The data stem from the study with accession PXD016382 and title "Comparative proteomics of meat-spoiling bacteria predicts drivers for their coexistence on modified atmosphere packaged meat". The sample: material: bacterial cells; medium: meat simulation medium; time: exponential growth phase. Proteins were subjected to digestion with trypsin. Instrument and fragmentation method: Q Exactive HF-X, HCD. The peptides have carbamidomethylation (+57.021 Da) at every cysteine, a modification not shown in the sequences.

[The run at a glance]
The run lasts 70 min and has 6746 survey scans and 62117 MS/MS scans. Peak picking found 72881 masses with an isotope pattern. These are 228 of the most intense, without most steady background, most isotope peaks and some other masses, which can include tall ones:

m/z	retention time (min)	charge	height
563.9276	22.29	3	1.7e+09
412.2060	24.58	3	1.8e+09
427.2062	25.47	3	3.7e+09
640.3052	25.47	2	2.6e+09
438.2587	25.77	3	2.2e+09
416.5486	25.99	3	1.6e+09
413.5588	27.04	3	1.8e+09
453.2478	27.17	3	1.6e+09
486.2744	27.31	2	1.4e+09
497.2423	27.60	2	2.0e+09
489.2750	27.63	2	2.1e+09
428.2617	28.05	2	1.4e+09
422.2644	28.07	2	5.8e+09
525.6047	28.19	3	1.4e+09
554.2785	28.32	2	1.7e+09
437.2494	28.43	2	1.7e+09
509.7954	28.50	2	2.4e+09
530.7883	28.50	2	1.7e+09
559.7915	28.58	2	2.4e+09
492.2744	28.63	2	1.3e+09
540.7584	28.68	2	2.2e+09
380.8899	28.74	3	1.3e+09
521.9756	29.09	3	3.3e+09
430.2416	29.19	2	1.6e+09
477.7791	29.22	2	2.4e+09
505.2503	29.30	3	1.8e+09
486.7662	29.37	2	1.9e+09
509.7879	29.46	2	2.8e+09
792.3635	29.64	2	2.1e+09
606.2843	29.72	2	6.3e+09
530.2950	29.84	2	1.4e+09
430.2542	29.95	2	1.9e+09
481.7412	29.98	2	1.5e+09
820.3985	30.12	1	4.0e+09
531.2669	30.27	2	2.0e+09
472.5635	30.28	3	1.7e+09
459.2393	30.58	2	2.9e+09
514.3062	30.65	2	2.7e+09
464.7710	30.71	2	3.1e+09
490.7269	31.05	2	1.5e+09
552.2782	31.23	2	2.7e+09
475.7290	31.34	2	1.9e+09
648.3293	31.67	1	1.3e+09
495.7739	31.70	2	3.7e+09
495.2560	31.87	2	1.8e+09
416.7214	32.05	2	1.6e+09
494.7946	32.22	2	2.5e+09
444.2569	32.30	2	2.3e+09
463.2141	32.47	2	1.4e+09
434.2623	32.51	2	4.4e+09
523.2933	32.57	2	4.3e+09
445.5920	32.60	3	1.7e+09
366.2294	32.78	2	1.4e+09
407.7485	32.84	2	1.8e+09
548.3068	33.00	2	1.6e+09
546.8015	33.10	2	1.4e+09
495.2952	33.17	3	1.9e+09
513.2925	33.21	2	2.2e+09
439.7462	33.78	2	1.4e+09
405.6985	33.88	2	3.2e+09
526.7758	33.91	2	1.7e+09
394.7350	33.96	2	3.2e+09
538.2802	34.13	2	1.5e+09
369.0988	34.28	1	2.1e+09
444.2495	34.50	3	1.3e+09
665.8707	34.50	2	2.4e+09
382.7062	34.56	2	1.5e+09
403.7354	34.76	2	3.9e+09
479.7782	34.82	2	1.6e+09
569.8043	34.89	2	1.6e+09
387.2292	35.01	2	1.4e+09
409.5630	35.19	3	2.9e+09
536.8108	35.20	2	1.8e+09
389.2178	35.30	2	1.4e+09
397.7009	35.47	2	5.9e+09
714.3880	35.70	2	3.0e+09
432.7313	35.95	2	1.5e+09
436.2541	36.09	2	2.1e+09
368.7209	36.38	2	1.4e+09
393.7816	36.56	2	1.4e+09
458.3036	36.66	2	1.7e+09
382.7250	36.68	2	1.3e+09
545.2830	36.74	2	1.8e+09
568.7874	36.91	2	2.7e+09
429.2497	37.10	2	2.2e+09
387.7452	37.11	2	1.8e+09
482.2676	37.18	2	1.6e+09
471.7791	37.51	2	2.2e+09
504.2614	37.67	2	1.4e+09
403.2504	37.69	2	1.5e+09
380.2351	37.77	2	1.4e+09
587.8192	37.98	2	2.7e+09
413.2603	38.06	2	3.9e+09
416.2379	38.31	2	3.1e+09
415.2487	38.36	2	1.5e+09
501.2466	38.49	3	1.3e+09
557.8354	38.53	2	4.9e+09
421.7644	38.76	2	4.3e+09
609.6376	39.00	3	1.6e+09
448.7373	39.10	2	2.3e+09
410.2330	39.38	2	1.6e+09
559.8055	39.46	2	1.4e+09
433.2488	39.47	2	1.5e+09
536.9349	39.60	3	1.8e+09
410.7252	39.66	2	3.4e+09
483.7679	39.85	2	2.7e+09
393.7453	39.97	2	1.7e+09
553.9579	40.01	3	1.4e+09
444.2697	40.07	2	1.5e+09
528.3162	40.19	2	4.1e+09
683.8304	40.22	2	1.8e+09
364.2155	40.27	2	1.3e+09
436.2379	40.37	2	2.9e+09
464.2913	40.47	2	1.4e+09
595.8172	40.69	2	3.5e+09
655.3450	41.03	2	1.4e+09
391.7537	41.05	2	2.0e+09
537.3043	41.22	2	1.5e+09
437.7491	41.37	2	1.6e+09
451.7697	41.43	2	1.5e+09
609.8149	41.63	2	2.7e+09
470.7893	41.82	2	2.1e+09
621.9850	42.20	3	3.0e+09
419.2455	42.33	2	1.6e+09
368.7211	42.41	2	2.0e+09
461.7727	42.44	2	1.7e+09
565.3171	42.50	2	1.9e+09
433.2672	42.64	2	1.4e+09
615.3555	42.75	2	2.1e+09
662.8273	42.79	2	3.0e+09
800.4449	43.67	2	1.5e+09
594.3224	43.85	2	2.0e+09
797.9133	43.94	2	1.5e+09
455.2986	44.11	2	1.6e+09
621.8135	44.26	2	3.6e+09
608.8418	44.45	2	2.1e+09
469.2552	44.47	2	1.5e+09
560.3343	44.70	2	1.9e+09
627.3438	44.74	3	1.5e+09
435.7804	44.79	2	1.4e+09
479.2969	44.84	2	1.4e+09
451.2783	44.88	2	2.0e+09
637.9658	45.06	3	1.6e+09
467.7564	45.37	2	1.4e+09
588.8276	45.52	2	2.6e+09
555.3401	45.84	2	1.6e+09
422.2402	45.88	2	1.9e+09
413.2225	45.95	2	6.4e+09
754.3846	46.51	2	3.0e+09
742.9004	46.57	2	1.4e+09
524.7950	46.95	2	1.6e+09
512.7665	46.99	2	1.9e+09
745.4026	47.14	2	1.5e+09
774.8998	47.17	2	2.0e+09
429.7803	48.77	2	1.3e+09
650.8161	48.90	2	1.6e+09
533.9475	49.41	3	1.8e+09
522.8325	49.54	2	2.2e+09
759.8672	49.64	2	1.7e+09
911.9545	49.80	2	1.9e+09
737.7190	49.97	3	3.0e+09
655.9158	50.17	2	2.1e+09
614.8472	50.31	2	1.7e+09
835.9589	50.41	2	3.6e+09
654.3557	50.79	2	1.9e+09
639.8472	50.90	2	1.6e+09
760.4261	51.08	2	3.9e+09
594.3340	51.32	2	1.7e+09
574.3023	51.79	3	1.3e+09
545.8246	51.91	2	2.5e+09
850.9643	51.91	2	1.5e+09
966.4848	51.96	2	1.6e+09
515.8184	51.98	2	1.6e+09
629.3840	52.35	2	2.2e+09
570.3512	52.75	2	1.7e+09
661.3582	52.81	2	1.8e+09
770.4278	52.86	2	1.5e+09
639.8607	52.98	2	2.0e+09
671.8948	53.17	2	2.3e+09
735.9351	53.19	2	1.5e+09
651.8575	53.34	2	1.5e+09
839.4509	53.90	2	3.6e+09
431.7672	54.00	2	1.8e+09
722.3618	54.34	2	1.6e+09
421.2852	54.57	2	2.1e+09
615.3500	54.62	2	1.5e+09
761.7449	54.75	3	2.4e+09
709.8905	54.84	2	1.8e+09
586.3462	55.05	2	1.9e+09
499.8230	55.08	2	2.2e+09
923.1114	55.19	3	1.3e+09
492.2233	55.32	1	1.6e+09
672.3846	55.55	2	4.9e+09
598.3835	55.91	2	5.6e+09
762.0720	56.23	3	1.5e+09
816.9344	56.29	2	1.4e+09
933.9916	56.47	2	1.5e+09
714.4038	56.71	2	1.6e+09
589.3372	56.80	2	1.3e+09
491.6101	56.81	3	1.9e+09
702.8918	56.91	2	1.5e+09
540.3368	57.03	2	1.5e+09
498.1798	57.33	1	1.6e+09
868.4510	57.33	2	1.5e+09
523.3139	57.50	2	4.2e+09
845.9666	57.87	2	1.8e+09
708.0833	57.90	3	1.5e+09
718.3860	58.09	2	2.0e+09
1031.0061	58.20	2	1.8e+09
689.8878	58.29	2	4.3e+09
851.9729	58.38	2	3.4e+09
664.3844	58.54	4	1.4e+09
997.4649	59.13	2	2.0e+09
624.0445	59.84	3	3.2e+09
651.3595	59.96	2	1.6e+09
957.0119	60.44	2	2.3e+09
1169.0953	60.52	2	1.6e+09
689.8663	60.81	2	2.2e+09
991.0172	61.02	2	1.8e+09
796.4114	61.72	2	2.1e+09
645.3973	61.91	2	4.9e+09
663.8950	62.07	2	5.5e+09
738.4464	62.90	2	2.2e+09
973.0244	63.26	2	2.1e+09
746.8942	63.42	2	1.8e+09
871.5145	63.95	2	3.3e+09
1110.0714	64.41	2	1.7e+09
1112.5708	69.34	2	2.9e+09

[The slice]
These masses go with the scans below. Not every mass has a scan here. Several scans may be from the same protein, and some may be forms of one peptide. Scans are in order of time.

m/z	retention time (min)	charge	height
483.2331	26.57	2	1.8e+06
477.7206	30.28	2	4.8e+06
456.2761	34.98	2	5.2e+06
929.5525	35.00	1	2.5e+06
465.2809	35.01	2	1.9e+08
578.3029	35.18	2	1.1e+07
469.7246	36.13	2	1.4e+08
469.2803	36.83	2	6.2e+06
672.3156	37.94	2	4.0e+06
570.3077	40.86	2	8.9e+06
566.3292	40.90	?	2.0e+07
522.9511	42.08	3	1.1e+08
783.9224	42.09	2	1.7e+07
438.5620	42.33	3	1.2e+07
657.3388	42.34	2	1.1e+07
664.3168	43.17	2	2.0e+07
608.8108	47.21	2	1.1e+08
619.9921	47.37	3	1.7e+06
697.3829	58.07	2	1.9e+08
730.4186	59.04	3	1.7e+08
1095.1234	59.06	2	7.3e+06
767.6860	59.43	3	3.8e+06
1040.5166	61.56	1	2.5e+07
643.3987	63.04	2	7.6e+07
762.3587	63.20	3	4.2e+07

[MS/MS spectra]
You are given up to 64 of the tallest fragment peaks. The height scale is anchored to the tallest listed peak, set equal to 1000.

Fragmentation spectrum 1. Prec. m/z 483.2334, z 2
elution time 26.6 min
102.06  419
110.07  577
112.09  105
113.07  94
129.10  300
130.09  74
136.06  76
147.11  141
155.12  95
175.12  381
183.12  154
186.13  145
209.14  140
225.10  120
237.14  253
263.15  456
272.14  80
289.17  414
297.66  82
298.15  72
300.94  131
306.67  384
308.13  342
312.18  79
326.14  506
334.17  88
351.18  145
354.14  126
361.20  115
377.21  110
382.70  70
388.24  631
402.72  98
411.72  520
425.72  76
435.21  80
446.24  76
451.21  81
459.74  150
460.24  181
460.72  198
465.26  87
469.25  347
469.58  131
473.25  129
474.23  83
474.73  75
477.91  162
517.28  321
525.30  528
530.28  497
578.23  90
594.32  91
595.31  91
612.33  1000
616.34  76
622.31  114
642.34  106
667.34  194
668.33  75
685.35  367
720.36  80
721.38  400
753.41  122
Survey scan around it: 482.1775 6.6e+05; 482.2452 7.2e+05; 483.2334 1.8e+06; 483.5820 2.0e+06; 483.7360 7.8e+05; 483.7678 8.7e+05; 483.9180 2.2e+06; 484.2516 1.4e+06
First choice: no peptide assigned

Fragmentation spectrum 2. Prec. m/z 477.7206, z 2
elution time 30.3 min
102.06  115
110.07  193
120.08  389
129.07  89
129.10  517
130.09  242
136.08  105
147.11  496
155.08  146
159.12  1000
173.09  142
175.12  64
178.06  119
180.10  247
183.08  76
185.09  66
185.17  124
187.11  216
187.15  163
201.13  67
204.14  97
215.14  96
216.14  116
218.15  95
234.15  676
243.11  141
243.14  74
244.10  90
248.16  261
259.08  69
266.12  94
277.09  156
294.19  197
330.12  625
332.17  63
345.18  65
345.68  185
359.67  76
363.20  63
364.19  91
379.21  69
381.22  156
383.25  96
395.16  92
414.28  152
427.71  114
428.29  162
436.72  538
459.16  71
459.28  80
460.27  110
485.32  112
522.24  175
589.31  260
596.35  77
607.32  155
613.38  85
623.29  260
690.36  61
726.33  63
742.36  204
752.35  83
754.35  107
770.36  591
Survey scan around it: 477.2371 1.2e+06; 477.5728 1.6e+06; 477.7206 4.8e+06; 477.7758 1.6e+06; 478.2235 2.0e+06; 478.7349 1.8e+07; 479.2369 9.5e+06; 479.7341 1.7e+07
First choice: EAM(ox)EPSFK
Estimated probability: 99%
Source protein: Serine hydroxymethyltransferase (glyA, A0AAW8R6U3)
Matched peaks: y1 (147.11) | y2 (294.19) | y3 (381.22) | y5 (607.32) | y6 (754.35) | y1-H2O (129.10) | y1-NH3 (130.09) | y3-NH3 (364.19) | y5-H2O (589.31) | y6-CH4SO (690.36) | b2-H2O (183.08) | b3-H2O (330.12) | b4-H2O (459.16) | a1 (102.06) | a2 (173.09) | PSF internal (332.17) | Imm-F (120.08)
Further peaks fit a co-eluting peptide: AGNVQAPIGK, 2+, precursor 477.78. Ions: b2 (129.07) | y2 (204.14) | b3 (243.11) | y4 (414.28) | y5 (485.32) | y6 (613.38)

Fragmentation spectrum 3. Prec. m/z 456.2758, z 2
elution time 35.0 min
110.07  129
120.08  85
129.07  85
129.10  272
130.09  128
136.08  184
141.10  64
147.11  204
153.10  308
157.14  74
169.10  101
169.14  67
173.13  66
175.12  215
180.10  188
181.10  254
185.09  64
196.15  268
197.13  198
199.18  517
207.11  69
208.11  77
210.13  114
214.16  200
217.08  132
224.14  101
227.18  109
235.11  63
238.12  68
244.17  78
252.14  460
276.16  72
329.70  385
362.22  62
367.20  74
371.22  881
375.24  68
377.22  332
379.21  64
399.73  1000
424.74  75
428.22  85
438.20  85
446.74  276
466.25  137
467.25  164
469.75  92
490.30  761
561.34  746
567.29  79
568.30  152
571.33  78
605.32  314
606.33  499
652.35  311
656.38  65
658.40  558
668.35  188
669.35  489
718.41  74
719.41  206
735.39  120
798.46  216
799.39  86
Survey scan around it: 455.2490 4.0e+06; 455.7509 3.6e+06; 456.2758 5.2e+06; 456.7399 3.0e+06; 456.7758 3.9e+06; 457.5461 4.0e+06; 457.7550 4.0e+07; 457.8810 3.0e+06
First choice: IGT(-h2o)PAITTR
Estimated probability: 80%
Source protein: Serine hydroxymethyltransferase (glyA, A0AAW8R6U3), if the peptide is right
Matched peaks: y1 (175.12) | y3 (377.22) | y4 (490.30) | y5 (561.34) | y6 (658.40) | y6++ (329.70) | y7++ (371.22) | y8 (798.46) | y8++ (399.73) | y7-H2O++ (362.22) | b2-H2O (153.10) | b8-H2O (719.41) | PA-CO internal (141.10) | PA internal (169.10) | T(-h2o)P internal (181.10) | GT(-h2o)P internal (238.12) | T(-h2o)PA internal (252.14)

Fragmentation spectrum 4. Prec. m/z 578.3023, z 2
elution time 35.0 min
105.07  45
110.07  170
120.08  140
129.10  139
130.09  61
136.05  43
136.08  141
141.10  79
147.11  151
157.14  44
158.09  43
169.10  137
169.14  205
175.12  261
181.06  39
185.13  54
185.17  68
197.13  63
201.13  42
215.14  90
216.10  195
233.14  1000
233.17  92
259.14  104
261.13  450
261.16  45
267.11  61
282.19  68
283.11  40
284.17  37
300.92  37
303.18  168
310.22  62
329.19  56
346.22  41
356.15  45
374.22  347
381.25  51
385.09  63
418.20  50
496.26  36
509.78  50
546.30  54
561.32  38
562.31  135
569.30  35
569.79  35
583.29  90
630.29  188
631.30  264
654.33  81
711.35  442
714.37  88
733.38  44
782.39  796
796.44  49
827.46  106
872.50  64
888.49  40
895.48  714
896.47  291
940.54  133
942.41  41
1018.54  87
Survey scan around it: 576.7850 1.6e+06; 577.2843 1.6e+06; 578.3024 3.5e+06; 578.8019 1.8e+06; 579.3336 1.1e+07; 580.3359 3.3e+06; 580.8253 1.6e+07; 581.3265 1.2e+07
First choice: M(ox)IIAGASAYSR
Estimated probability: 99%
Source protein: Serine hydroxymethyltransferase (glyA, A0AAW8R6U3)
Matched peaks: y1 (175.12) | y5 (583.29) | y6 (654.33) | y7 (711.35) | y8 (782.39) | y9 (895.48) | b2 (261.13) | b3 (374.22) | y1-NH3 (158.09) | b2-CH4SO (197.13) | b3-CH4SO (310.22) | b4-CH4SO (381.25) | a2 (233.14) | a3 (346.22) | prec-CH4SO++ (546.30) | prec-H2O++ (569.30) | prec-NH3++ (569.79) | IA-CO internal (157.14) | IA internal (185.13) | GAS internal (216.10) | Imm-Y (136.08)

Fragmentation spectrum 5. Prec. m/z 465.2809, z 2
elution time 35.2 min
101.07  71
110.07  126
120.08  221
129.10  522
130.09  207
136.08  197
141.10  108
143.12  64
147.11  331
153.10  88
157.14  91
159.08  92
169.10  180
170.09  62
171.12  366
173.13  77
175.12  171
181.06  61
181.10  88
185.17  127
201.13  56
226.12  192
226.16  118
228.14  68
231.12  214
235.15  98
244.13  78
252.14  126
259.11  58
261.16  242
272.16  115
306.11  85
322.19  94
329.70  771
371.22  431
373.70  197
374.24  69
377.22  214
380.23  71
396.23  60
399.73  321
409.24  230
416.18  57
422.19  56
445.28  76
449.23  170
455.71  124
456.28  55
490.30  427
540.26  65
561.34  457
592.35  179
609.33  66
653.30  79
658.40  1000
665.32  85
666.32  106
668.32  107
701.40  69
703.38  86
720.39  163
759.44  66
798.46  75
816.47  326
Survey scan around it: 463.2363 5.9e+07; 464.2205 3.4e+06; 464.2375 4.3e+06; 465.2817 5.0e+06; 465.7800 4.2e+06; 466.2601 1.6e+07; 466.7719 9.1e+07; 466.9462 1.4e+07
First choice: IGTPAITTR
Estimated probability: 99%
Source protein: Serine hydroxymethyltransferase (glyA, A0AAW8R6U3)
Matched peaks: y1 (175.12) | y3 (377.22) | y4 (490.30) | y5 (561.34) | y6 (658.40) | y6++ (329.70) | y7 (759.44) | y7++ (380.23) | y8 (816.47) | b2 (171.12) | b3 (272.16) | y7-H2O++ (371.22) | y8-H2O (798.46) | y8-H2O++ (399.73) | b2-H2O (153.10) | a2 (143.12) | prec-H2O++ (456.28) | PA-CO internal (141.10) | GT internal (159.08) | PA internal (169.10)

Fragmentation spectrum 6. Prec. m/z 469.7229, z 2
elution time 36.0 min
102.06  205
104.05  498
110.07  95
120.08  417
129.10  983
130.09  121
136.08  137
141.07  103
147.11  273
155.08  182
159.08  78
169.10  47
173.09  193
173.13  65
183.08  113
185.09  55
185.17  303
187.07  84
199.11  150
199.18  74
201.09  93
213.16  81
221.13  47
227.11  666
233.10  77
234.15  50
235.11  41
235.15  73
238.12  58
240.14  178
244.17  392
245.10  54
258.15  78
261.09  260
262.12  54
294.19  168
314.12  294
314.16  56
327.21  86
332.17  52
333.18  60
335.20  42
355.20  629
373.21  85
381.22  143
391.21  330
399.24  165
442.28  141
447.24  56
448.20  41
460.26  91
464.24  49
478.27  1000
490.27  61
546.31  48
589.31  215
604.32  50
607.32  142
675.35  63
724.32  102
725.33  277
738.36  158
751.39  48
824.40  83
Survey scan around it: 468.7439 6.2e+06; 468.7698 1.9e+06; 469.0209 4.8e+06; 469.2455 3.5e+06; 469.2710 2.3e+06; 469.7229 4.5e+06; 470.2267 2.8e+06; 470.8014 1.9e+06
Compared with scan 2, this peptide measures about 16.00 Da lighter. Shared peaks include scan 2's y1, y2, y3 and y5. Shifted by that mass: scan 2's y6 to 738.36.
First choice: EAMEPSFK
Estimated probability: 99%
Source protein: Serine hydroxymethyltransferase (glyA, A0AAW8R6U3)
Matched peaks: y1 (147.11) | y2 (294.19) | y3 (381.22) | y4 (478.27) | y5 (607.32) | y6 (738.36) | b2 (201.09) | y1-H2O (129.10) | y1-NH3 (130.09) | y4-H2O (460.26) | y5-H2O (589.31) | b2-H2O (183.08) | b3-H2O (314.12) | a1 (102.06) | a2 (173.09) | Imm-M (104.05) | Imm-F (120.08)

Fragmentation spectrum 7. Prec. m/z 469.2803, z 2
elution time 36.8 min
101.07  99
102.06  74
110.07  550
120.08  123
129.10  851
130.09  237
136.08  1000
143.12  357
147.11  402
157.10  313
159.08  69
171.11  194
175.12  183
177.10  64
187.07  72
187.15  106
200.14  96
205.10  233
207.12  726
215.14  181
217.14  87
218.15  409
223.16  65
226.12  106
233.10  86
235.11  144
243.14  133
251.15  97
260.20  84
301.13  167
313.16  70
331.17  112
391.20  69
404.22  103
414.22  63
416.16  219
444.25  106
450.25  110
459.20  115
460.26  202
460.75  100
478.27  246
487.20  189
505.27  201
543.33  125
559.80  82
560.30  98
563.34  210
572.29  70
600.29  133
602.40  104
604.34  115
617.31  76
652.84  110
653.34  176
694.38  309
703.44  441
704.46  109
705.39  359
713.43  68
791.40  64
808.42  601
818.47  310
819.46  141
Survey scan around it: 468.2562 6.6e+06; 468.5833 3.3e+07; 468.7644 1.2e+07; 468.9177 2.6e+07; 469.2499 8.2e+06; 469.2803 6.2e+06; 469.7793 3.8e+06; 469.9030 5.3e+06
First choice: AYTTQIIK
Estimated probability: 95%
Source protein: Serine hydroxymethyltransferase (glyA, A0AAW8R6U3)
Matched peaks: y1 (147.11) | y2 (260.20) | y5 (602.40) | y6 (703.44) | b2 (235.11) | y1-H2O (129.10) | y1-NH3 (130.09) | a2 (207.12) | TTQ-H2O internal (313.16) | TTQ internal (331.17) | TTQI internal (444.25) | Imm-Q (101.07) | Imm-Y (136.08)
Further peaks fit a co-eluting peptide: VADYHLTVTGEAK, 3+, precursor 468.58. Ions: b2 (171.11) | y2 (218.15) | y4 (404.22) | y5 (505.27) | y6 (604.34) | y7 (705.39) | y8 (818.47)

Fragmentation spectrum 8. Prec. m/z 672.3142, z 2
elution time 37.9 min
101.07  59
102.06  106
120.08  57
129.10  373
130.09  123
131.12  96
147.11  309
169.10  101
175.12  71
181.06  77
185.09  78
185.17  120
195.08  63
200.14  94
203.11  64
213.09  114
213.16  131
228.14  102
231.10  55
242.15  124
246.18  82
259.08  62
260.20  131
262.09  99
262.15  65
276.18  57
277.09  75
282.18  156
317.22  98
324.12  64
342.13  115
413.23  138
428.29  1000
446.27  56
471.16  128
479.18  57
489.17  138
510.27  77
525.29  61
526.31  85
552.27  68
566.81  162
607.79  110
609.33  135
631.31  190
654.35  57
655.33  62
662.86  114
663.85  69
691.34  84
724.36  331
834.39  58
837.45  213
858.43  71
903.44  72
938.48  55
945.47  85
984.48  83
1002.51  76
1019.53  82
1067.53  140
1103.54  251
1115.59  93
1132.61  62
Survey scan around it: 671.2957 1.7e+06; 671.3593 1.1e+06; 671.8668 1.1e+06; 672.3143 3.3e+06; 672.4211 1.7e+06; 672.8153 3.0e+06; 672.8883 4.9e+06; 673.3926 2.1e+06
First choice: ETEM(ox)IDYEAVK
Estimated probability: 99%
Source protein: a variant or close relative of Serine hydroxymethyltransferase (glyA, A0AAW8R6U3)
Matched peaks: y1 (147.11) | y2 (246.18) | y3 (317.22) | y4 (446.27) | y5 (609.33) | y6 (724.36) | y7 (837.45) | y8 (984.48) | y10++ (607.79) | b2 (231.10) | y1-H2O (129.10) | y1-NH3 (130.09) | b2-H2O (213.09) | b3-H2O (342.13) | b4-H2O (489.17) | a1 (102.06) | a2 (203.11)

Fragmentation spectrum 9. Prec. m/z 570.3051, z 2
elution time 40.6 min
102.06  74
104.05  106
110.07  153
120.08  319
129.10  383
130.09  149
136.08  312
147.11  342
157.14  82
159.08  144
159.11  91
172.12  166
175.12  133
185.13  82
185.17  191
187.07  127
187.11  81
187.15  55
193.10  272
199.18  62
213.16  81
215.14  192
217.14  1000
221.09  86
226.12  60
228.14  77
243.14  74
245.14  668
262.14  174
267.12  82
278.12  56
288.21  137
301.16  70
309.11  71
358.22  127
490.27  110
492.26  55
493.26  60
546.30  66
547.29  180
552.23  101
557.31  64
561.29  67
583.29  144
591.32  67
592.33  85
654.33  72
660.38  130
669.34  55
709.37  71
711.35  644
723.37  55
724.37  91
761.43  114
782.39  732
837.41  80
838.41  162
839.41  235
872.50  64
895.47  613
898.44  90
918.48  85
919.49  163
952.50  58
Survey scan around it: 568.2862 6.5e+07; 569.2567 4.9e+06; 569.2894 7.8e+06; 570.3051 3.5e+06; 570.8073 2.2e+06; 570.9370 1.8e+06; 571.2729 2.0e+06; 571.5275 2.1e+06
Compared with scan 4, the neutral mass is about 15.99 Da lighter. The peaks in common include scan 4's y1, y5, y6, y7, y8 and y9. Moved by the same mass: scan 4's b2 to 245.14, b3 to 358.22.
First choice: MIIAGASAYSR
Estimated probability: 99%
Source protein: Serine hydroxymethyltransferase (glyA, A0AAW8R6U3)
Matched peaks: y1 (175.12) | y5 (583.29) | y6 (654.33) | y7 (711.35) | y8 (782.39) | y9 (895.47) | b2 (245.14) | b3 (358.22) | a2 (217.14) | IA-CO internal (157.14) | AS internal (159.08) | IA internal (185.13) | Imm-M (104.05) | Imm-Y (136.08)

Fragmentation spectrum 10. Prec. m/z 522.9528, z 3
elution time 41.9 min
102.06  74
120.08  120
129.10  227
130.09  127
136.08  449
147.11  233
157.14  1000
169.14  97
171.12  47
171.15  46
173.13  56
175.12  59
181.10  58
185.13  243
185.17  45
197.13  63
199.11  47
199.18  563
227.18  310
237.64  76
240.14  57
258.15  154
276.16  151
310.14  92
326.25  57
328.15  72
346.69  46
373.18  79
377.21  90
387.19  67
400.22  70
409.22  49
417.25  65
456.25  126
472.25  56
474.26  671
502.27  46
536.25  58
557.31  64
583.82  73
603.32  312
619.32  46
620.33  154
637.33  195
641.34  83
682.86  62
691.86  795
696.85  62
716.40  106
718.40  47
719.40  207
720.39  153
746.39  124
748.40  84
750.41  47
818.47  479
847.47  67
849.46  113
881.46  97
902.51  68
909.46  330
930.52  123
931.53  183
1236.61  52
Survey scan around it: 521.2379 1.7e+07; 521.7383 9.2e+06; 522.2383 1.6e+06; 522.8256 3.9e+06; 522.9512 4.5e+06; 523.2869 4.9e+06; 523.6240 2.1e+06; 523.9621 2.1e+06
First choice: ALTDRYPLYPTEK
Estimated probability: 99%
Source protein: Serine hydroxymethyltransferase (glyA, A0AAW8R6U3)
Matched peaks: y1 (147.11) | y2 (276.16) | y3 (377.21) | y4 (474.26) | y4++ (237.64) | y5 (637.33) | y6 (750.41) | y7 (847.47) | y9++ (583.82) | y10++ (641.34) | y11++ (691.86) | y12++ (748.40) | b2 (185.13) | b5 (557.31) | b7++ (409.22) | b8 (930.52) | y1-H2O (129.10) | y1-NH3 (130.09) | y2-H2O (258.15) | y4-H2O (456.25) | y5-H2O (619.32) | y11-H2O++ (682.86) | b7-H2O++ (400.22) | a2 (157.14) | PT-CO internal (171.12) | PT-H2O internal (181.10) | PT internal (199.11) | PTE-H2O internal (310.14) | PTE internal (328.15) | TDRY internal (536.25) | Imm-E (102.06) | Imm-Y (136.08)

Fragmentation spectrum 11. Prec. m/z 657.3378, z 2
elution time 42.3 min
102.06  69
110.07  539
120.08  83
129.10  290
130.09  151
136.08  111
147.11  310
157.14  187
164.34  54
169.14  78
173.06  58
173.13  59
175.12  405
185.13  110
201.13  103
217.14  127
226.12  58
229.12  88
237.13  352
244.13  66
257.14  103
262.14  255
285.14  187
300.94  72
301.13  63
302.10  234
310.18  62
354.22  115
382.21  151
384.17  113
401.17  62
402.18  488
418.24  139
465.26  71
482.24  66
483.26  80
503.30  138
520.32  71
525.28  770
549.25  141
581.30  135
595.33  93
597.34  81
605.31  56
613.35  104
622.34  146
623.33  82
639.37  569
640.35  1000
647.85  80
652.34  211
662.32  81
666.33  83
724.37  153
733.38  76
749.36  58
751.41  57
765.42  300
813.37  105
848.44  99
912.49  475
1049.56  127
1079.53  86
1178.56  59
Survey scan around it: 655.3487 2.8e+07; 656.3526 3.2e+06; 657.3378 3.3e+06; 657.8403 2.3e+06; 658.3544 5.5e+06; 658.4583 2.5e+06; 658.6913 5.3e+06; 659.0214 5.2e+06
First choice: TYHFIAYGVDK
Estimated probability: 99%
Source protein: Serine hydroxymethyltransferase (glyA, A0AAW8R6U3)
Matched peaks: y1 (147.11) | y2 (262.14) | y4 (418.24) | y5 (581.30) | y6 (652.34) | y7 (765.42) | y8 (912.49) | y9 (1049.56) | y9++ (525.28) | b3 (402.18) | b4 (549.25) | b6 (733.38) | y1-H2O (129.10) | y1-NH3 (130.09) | y2-H2O (244.13) | b3-H2O (384.17) | a2 (237.13) | IA-CO internal (157.14) | IA internal (185.13) | HF-CO internal (257.14) | HF internal (285.14) | YH internal (301.13) | Imm-H (110.07) | Imm-F (120.08) | Imm-Y (136.08)

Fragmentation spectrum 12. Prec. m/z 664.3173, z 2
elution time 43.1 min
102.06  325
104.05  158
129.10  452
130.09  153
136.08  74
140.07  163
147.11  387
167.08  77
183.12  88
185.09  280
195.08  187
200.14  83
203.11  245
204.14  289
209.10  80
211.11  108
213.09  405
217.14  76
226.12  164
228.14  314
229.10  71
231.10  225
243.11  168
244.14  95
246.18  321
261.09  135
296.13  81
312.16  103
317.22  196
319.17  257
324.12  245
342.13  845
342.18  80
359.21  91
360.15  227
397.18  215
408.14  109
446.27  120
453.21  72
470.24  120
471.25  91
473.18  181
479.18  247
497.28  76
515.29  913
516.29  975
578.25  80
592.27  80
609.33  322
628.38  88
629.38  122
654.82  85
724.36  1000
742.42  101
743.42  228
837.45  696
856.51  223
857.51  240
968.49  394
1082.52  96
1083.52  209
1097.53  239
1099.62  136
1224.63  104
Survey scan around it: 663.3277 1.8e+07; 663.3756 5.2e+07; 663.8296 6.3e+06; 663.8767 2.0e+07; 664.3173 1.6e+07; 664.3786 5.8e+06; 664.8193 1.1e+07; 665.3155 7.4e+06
Compared with scan 8, this peptide measures about 15.99 Da lighter. Shared peaks include scan 8's b2, y1, y2, y3, y4, y5, y6 and y7. Moved by the same mass: that scan's y8 to 968.49.
First choice: ETEMIDYEAVK
Estimated probability: 99%
Source protein: a variant or close relative of Serine hydroxymethyltransferase (glyA, A0AAW8R6U3)
Matched peaks: y1 (147.11) | y2 (246.18) | y3 (317.22) | y4 (446.27) | y5 (609.33) | y6 (724.36) | y7 (837.45) | y8 (968.49) | y9 (1097.53) | b2 (231.10) | b3 (360.15) | y1-H2O (129.10) | y1-NH3 (130.09) | b2-H2O (213.09) | b3-H2O (342.13) | b4-H2O (473.18) | a1 (102.06) | a2 (203.11) | EM internal (261.09) | DYE internal (408.14) | DYEA internal (479.18) | Imm-M (104.05) | Imm-Y (136.08)
Further peaks fit a co-eluting peptide: LNNQLNIPVDGK, 2+, precursor 662.87. Ions: y2 (204.14) | b2 (228.14) | y3 (319.17) | b3 (342.18) | b4 (470.24) | y5 (515.29) | y6 (628.38) | y7 (742.42)

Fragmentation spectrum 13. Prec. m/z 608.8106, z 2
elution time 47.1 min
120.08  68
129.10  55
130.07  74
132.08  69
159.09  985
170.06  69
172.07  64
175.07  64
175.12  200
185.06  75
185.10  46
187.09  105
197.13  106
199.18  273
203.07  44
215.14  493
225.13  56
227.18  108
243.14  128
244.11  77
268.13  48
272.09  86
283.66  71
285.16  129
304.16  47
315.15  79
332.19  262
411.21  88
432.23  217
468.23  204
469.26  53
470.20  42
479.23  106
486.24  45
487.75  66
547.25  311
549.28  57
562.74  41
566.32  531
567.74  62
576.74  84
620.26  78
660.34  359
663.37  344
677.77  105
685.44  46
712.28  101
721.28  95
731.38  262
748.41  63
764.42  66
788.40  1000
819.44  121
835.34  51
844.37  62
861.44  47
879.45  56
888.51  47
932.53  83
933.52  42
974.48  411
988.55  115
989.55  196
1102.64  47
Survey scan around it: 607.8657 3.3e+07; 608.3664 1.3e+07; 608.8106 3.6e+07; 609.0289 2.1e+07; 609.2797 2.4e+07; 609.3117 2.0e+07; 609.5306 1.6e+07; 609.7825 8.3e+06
First choice: ELWGAIDQER
Estimated probability: 99%
Source protein: Serine hydroxymethyltransferase (glyA, A0AAW8R6U3)
Matched peaks: y1 (175.12) | y2 (304.16) | y3 (432.23) | y4 (547.25) | y5 (660.34) | y6 (731.38) | y7 (788.40) | y8 (974.48) | y8++ (487.75) | b2 (243.14) | b4 (486.24) | y8-NH3++ (479.23) | b2-H2O (225.13) | b3-H2O (411.21) | b4-H2O (468.23) | a2 (215.14) | WG internal (244.11) | WGA internal (315.15) | Imm-W (159.09)
Further peaks fit a co-eluting peptide: NGLLASLNSTAR, 2+, precursor 608.84. Ions: b2 (172.07) | b3 (285.16) | y7 (748.41) | y8 (819.44) | y9 (932.53) | y11 (1102.64)

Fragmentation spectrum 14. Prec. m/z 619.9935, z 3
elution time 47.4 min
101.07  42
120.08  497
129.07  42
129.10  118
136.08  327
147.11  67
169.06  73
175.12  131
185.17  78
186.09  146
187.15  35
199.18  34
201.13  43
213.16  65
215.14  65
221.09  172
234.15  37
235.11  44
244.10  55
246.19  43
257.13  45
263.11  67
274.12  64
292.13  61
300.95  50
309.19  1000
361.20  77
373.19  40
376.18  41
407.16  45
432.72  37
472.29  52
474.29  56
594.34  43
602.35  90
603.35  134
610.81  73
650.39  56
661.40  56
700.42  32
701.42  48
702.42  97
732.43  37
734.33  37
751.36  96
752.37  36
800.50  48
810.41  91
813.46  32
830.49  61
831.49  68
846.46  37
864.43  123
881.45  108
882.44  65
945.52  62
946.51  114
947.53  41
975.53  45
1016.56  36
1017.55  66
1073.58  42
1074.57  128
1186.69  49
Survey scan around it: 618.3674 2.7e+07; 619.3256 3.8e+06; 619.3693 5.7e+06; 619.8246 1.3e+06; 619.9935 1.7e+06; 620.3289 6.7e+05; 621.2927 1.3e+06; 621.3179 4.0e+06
First choice: QEHNIELIASENFVSK
Estimated probability: 90%
Source protein: Serine hydroxymethyltransferase (glyA, A0AAW8R6U3)
Matched peaks: y1 (147.11) | y2 (234.15) | y5 (594.34) | y7 (810.41) | y8 (881.45) | b6 (751.36) | b6++ (376.18) | b7 (864.43) | b7++ (432.72) | y1-H2O (129.10) | a1 (101.07) | Imm-F (120.08)

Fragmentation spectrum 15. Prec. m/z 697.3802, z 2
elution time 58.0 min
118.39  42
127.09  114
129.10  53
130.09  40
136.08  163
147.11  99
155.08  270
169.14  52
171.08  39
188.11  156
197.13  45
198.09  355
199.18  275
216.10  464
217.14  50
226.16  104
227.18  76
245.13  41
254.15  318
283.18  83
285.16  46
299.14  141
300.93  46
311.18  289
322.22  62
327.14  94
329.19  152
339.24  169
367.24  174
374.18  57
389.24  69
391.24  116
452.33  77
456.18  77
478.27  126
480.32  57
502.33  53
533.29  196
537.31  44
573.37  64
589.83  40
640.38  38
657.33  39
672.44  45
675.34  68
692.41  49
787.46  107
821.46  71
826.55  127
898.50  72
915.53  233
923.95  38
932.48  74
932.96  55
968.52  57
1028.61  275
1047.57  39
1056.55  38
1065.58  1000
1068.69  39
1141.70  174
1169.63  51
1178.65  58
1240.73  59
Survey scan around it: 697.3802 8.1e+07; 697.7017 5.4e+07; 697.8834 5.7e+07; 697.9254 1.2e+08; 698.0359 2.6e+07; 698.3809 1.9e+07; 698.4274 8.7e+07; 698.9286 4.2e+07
First choice: NTIPFETLSPFK
Estimated probability: 99%
Source protein: Serine hydroxymethyltransferase (glyA, A0AAW8R6U3)
Matched peaks: y1 (147.11) | y3 (391.24) | y4 (478.27) | y6 (692.41) | y8 (968.52) | y9 (1065.58) | y9++ (533.29) | y10 (1178.65) | y10++ (589.83) | b2 (216.10) | b3 (329.19) | y1-H2O (129.10) | y1-NH3 (130.09) | y9-H2O (1047.57) | b2-H2O (198.09) | b3-H2O (311.18) | a2 (188.11) | PF-CO internal (217.14) | PF internal (245.13) | PFE internal (374.18) | PFETLS internal (675.34)
Further peaks fit a co-eluting peptide: GPVLIQDVALLEK, 2+, precursor 697.92. Ions: b2 (155.08) | b3 (254.15) | b4 (367.24) | y3 (389.24) | b5 (480.32) | y4 (502.33) | y5 (573.37) | y6 (672.44) | y7 (787.46) | y8 (915.53) | y9 (1028.61) | y10 (1141.70)

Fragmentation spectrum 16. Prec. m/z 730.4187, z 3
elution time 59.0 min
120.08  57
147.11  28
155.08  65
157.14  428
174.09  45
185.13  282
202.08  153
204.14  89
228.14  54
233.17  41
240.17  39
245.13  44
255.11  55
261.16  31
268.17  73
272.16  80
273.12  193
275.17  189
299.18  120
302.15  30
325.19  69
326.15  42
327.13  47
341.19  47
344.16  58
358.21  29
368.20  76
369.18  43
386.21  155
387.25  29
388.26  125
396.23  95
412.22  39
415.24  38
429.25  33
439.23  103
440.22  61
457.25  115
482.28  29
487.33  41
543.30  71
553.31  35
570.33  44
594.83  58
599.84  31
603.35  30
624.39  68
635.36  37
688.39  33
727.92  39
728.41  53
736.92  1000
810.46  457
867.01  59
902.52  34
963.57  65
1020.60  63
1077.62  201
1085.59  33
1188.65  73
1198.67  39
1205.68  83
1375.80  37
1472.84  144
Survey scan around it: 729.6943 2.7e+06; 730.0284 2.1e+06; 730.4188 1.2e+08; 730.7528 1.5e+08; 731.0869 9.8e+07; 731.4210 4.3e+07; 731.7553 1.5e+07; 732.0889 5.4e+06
First choice: ALNSAIFPGIQGGPLEHVIAGK
Estimated probability: 99%
Source protein: Serine hydroxymethyltransferase (glyA, A0AAW8R6U3)
Matched peaks: y1 (147.11) | y2 (204.14) | y3 (275.17) | y4 (388.26) | y5 (487.33) | y6 (624.39) | y9 (963.57) | y10 (1020.60) | y11 (1077.62) | y12 (1205.68) | y12++ (603.35) | y14 (1375.80) | y14++ (688.39) | y15 (1472.84) | y15++ (736.92) | y16++ (810.46) | y17++ (867.01) | y18++ (902.52) | b2 (185.13) | b3 (299.18) | b4 (386.21) | b5 (457.25) | b6 (570.33) | y12-NH3 (1188.65) | y12-NH3++ (594.83) | y15-H2O++ (727.92) | y15-NH3++ (728.41) | b4-H2O (368.20) | b4-NH3 (369.18) | b5-H2O (439.23) | b5-NH3 (440.22) | b6-NH3 (553.31) | a2 (157.14) | a4 (358.21) | a5 (429.25) | PG internal (155.08) | NS-CO internal (174.09) | NS internal (202.08) | LN internal (228.14) | IF-CO internal (233.17) | NSA-H2O internal (255.11) | IF internal (261.16) | PGI internal (268.17) | SAI internal (272.16) | NSA internal (273.12) | FPG internal (302.15) | GGPL internal (325.19) | IFPG internal (415.24) | Imm-F (120.08)

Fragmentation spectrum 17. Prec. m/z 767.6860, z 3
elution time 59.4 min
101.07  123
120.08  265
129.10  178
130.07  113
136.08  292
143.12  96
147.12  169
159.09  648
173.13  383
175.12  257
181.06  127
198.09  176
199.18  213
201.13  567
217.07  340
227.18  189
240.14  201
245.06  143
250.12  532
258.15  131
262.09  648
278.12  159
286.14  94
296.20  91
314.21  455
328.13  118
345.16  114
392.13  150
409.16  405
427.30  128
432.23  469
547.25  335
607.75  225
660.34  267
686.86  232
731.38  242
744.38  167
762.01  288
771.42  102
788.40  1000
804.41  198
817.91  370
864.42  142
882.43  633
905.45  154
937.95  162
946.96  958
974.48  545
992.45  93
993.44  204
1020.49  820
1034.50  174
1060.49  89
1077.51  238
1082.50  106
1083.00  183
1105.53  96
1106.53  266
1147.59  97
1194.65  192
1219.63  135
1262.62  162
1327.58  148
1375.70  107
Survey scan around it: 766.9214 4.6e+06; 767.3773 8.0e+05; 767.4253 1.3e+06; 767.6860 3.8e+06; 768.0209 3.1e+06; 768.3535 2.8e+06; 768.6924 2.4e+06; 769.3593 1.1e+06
Compared with scan 13, the neutral mass is about 1084.43 Da heavier. Shared peaks include scan 13's y1, y3, y4, y5, y6, y7 and y8. Shifted by that mass: scan 13's b2 to 1327.58 (b10 here).
First choice: M(ox)NFEEFDRELWGAIDQER
Estimated probability: 90%
Source protein: Serine hydroxymethyltransferase (glyA, A0AAW8R6U3)
Matched peaks: y1 (175.12) | y3 (432.23) | y4 (547.25) | y5 (660.34) | y6 (731.38) | y7 (788.40) | y8 (974.48) | y11++ (686.86) | y12++ (744.38) | y13++ (817.91) | y14++ (882.43) | y15++ (946.96) | y16++ (1020.49) | y17++ (1077.51) | b2 (262.09) | b3 (409.16) | b9++ (607.75) | b10 (1327.58) | y15-H2O++ (937.95) | b2-CH4SO (198.09) | b2-NH3 (245.06) | b3-CH4SO (345.16) | b3-NH3 (392.13) | prec-NH3+++ (762.01) | Imm-Q (101.07) | Imm-F (120.08) | Imm-W (159.09)

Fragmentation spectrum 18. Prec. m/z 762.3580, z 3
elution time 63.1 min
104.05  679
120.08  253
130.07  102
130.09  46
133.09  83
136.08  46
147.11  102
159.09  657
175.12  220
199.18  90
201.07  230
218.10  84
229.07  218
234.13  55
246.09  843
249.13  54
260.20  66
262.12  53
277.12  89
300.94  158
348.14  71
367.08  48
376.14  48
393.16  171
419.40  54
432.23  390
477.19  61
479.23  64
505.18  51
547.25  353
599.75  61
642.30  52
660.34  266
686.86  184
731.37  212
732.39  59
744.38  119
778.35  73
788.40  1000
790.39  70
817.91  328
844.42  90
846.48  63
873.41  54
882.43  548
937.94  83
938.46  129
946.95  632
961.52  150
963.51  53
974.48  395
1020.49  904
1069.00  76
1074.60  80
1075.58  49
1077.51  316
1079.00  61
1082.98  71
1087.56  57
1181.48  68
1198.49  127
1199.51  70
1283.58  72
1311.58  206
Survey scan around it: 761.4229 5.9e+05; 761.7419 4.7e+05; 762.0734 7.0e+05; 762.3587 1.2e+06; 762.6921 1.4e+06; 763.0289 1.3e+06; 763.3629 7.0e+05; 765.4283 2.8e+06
Against scan 17, this peptide measures about 15.98 Da lighter. The peaks in common include that scan's y8, y11++, y12++, y13++, y14++, y15++, y16++ and y17++. Shifted by that mass, divided by the ion's charge: that scan's b3 to 393.16, b9++ to 599.75, b10 to 1311.58.
First choice: MNFEEFDRELWGAIDQER
Estimated probability: 99%
Source protein: Serine hydroxymethyltransferase (glyA, A0AAW8R6U3)
Matched peaks: y1 (175.12) | y3 (432.23) | y4 (547.25) | y5 (660.34) | y6 (731.37) | y7 (788.40) | y8 (974.48) | y9 (1087.56) | y11++ (686.86) | y12++ (744.38) | y13++ (817.91) | y14++ (882.43) | y15++ (946.95) | y16++ (1020.49) | y17++ (1077.51) | b2 (246.09) | b3 (393.16) | b9++ (599.75) | b10 (1311.58) | y8-NH3++ (479.23) | y15-H2O++ (937.94) | y17-NH3++ (1069.00) | b2-NH3 (229.07) | b3-NH3 (376.14) | b4-NH3 (505.18) | b9-NH3 (1181.48) | a2 (218.10) | a10 (1283.58) | NF-CO internal (234.13) | FE-CO internal (249.13) | NF internal (262.12) | FE internal (277.12) | Imm-M (104.05) | Imm-F (120.08) | Imm-W (159.09)

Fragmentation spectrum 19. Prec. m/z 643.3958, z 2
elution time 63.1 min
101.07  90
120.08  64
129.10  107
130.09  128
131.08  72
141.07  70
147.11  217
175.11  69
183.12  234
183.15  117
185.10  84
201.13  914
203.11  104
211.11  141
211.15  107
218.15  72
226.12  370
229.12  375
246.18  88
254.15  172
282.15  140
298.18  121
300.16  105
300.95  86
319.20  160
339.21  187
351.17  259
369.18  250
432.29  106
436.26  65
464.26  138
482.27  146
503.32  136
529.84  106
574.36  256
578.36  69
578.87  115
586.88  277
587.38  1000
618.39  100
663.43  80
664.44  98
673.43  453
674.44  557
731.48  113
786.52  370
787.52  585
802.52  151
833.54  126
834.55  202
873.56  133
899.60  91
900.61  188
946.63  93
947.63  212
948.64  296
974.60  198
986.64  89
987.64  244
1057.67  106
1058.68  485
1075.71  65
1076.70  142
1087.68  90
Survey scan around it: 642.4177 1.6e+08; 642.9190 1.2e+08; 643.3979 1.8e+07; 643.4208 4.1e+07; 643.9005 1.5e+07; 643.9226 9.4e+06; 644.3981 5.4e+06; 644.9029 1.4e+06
First choice: EVASLIVAALTAK
Estimated probability: 90%
Source protein: Serine hydroxymethyltransferase (glyA, A0AAW8R6U3)
Matched peaks: y1 (147.11) | y2 (218.15) | y3 (319.20) | y4 (432.29) | y5 (503.32) | y6 (574.36) | y7 (673.43) | y8 (786.52) | y9 (899.60) | y10 (986.64) | y11 (1057.67) | b2 (229.12) | b3 (300.16) | y1-H2O (129.10) | y1-NH3 (130.09) | b2-H2O (211.11) | b3-H2O (282.15) | b4-H2O (369.18) | b5-H2O (482.27) | a2 (201.13)

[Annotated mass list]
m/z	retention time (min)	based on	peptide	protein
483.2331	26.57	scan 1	unlabelled	-
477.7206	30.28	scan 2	EAM(ox)EPSFK	glyA
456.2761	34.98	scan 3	IGT(-h2o)PAITTR (uncertain)	glyA, if the peptide is right
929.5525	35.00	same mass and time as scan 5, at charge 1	IGTPAITTR	glyA
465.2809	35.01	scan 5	IGTPAITTR	glyA
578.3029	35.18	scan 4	M(ox)IIAGASAYSR	glyA
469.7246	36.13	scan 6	EAMEPSFK	glyA
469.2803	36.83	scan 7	AYTTQIIK	glyA
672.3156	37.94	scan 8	ETEM(ox)IDYEAVK	a variant or close relative of glyA
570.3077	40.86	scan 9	MIIAGASAYSR	glyA
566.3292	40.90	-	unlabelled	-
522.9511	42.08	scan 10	ALTDRYPLYPTEK	glyA
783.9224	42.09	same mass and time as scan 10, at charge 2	ALTDRYPLYPTEK	glyA
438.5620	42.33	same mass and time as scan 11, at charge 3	TYHFIAYGVDK	glyA
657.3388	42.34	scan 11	TYHFIAYGVDK	glyA
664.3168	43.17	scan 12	ETEMIDYEAVK	a variant or close relative of glyA
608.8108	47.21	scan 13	ELWGAIDQER	glyA
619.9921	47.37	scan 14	QEHNIELIASENFVSK	glyA
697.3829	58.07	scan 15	NTIPFETLSPFK	glyA
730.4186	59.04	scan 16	ALNSAIFPGIQGGPLEHVIAGK	glyA
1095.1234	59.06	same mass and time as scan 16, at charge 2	ALNSAIFPGIQGGPLEHVIAGK	glyA
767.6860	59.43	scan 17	M(ox)NFEEFDRELWGAIDQER	glyA
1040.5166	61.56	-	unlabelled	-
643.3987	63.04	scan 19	EVASLIVAALTAK	glyA
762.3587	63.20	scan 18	MNFEEFDRELWGAIDQER	glyA

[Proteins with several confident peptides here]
- Scans 2, 4, 5, 6, 7, 8, 9, 10, 11, 12, 13, 14, 15, 16, 17, 18 and 19: 13 peptides of Serine hydroxymethyltransferase (glyA, A0AAW8R6U3) or of its close relatives. Scan 3 may belong here too.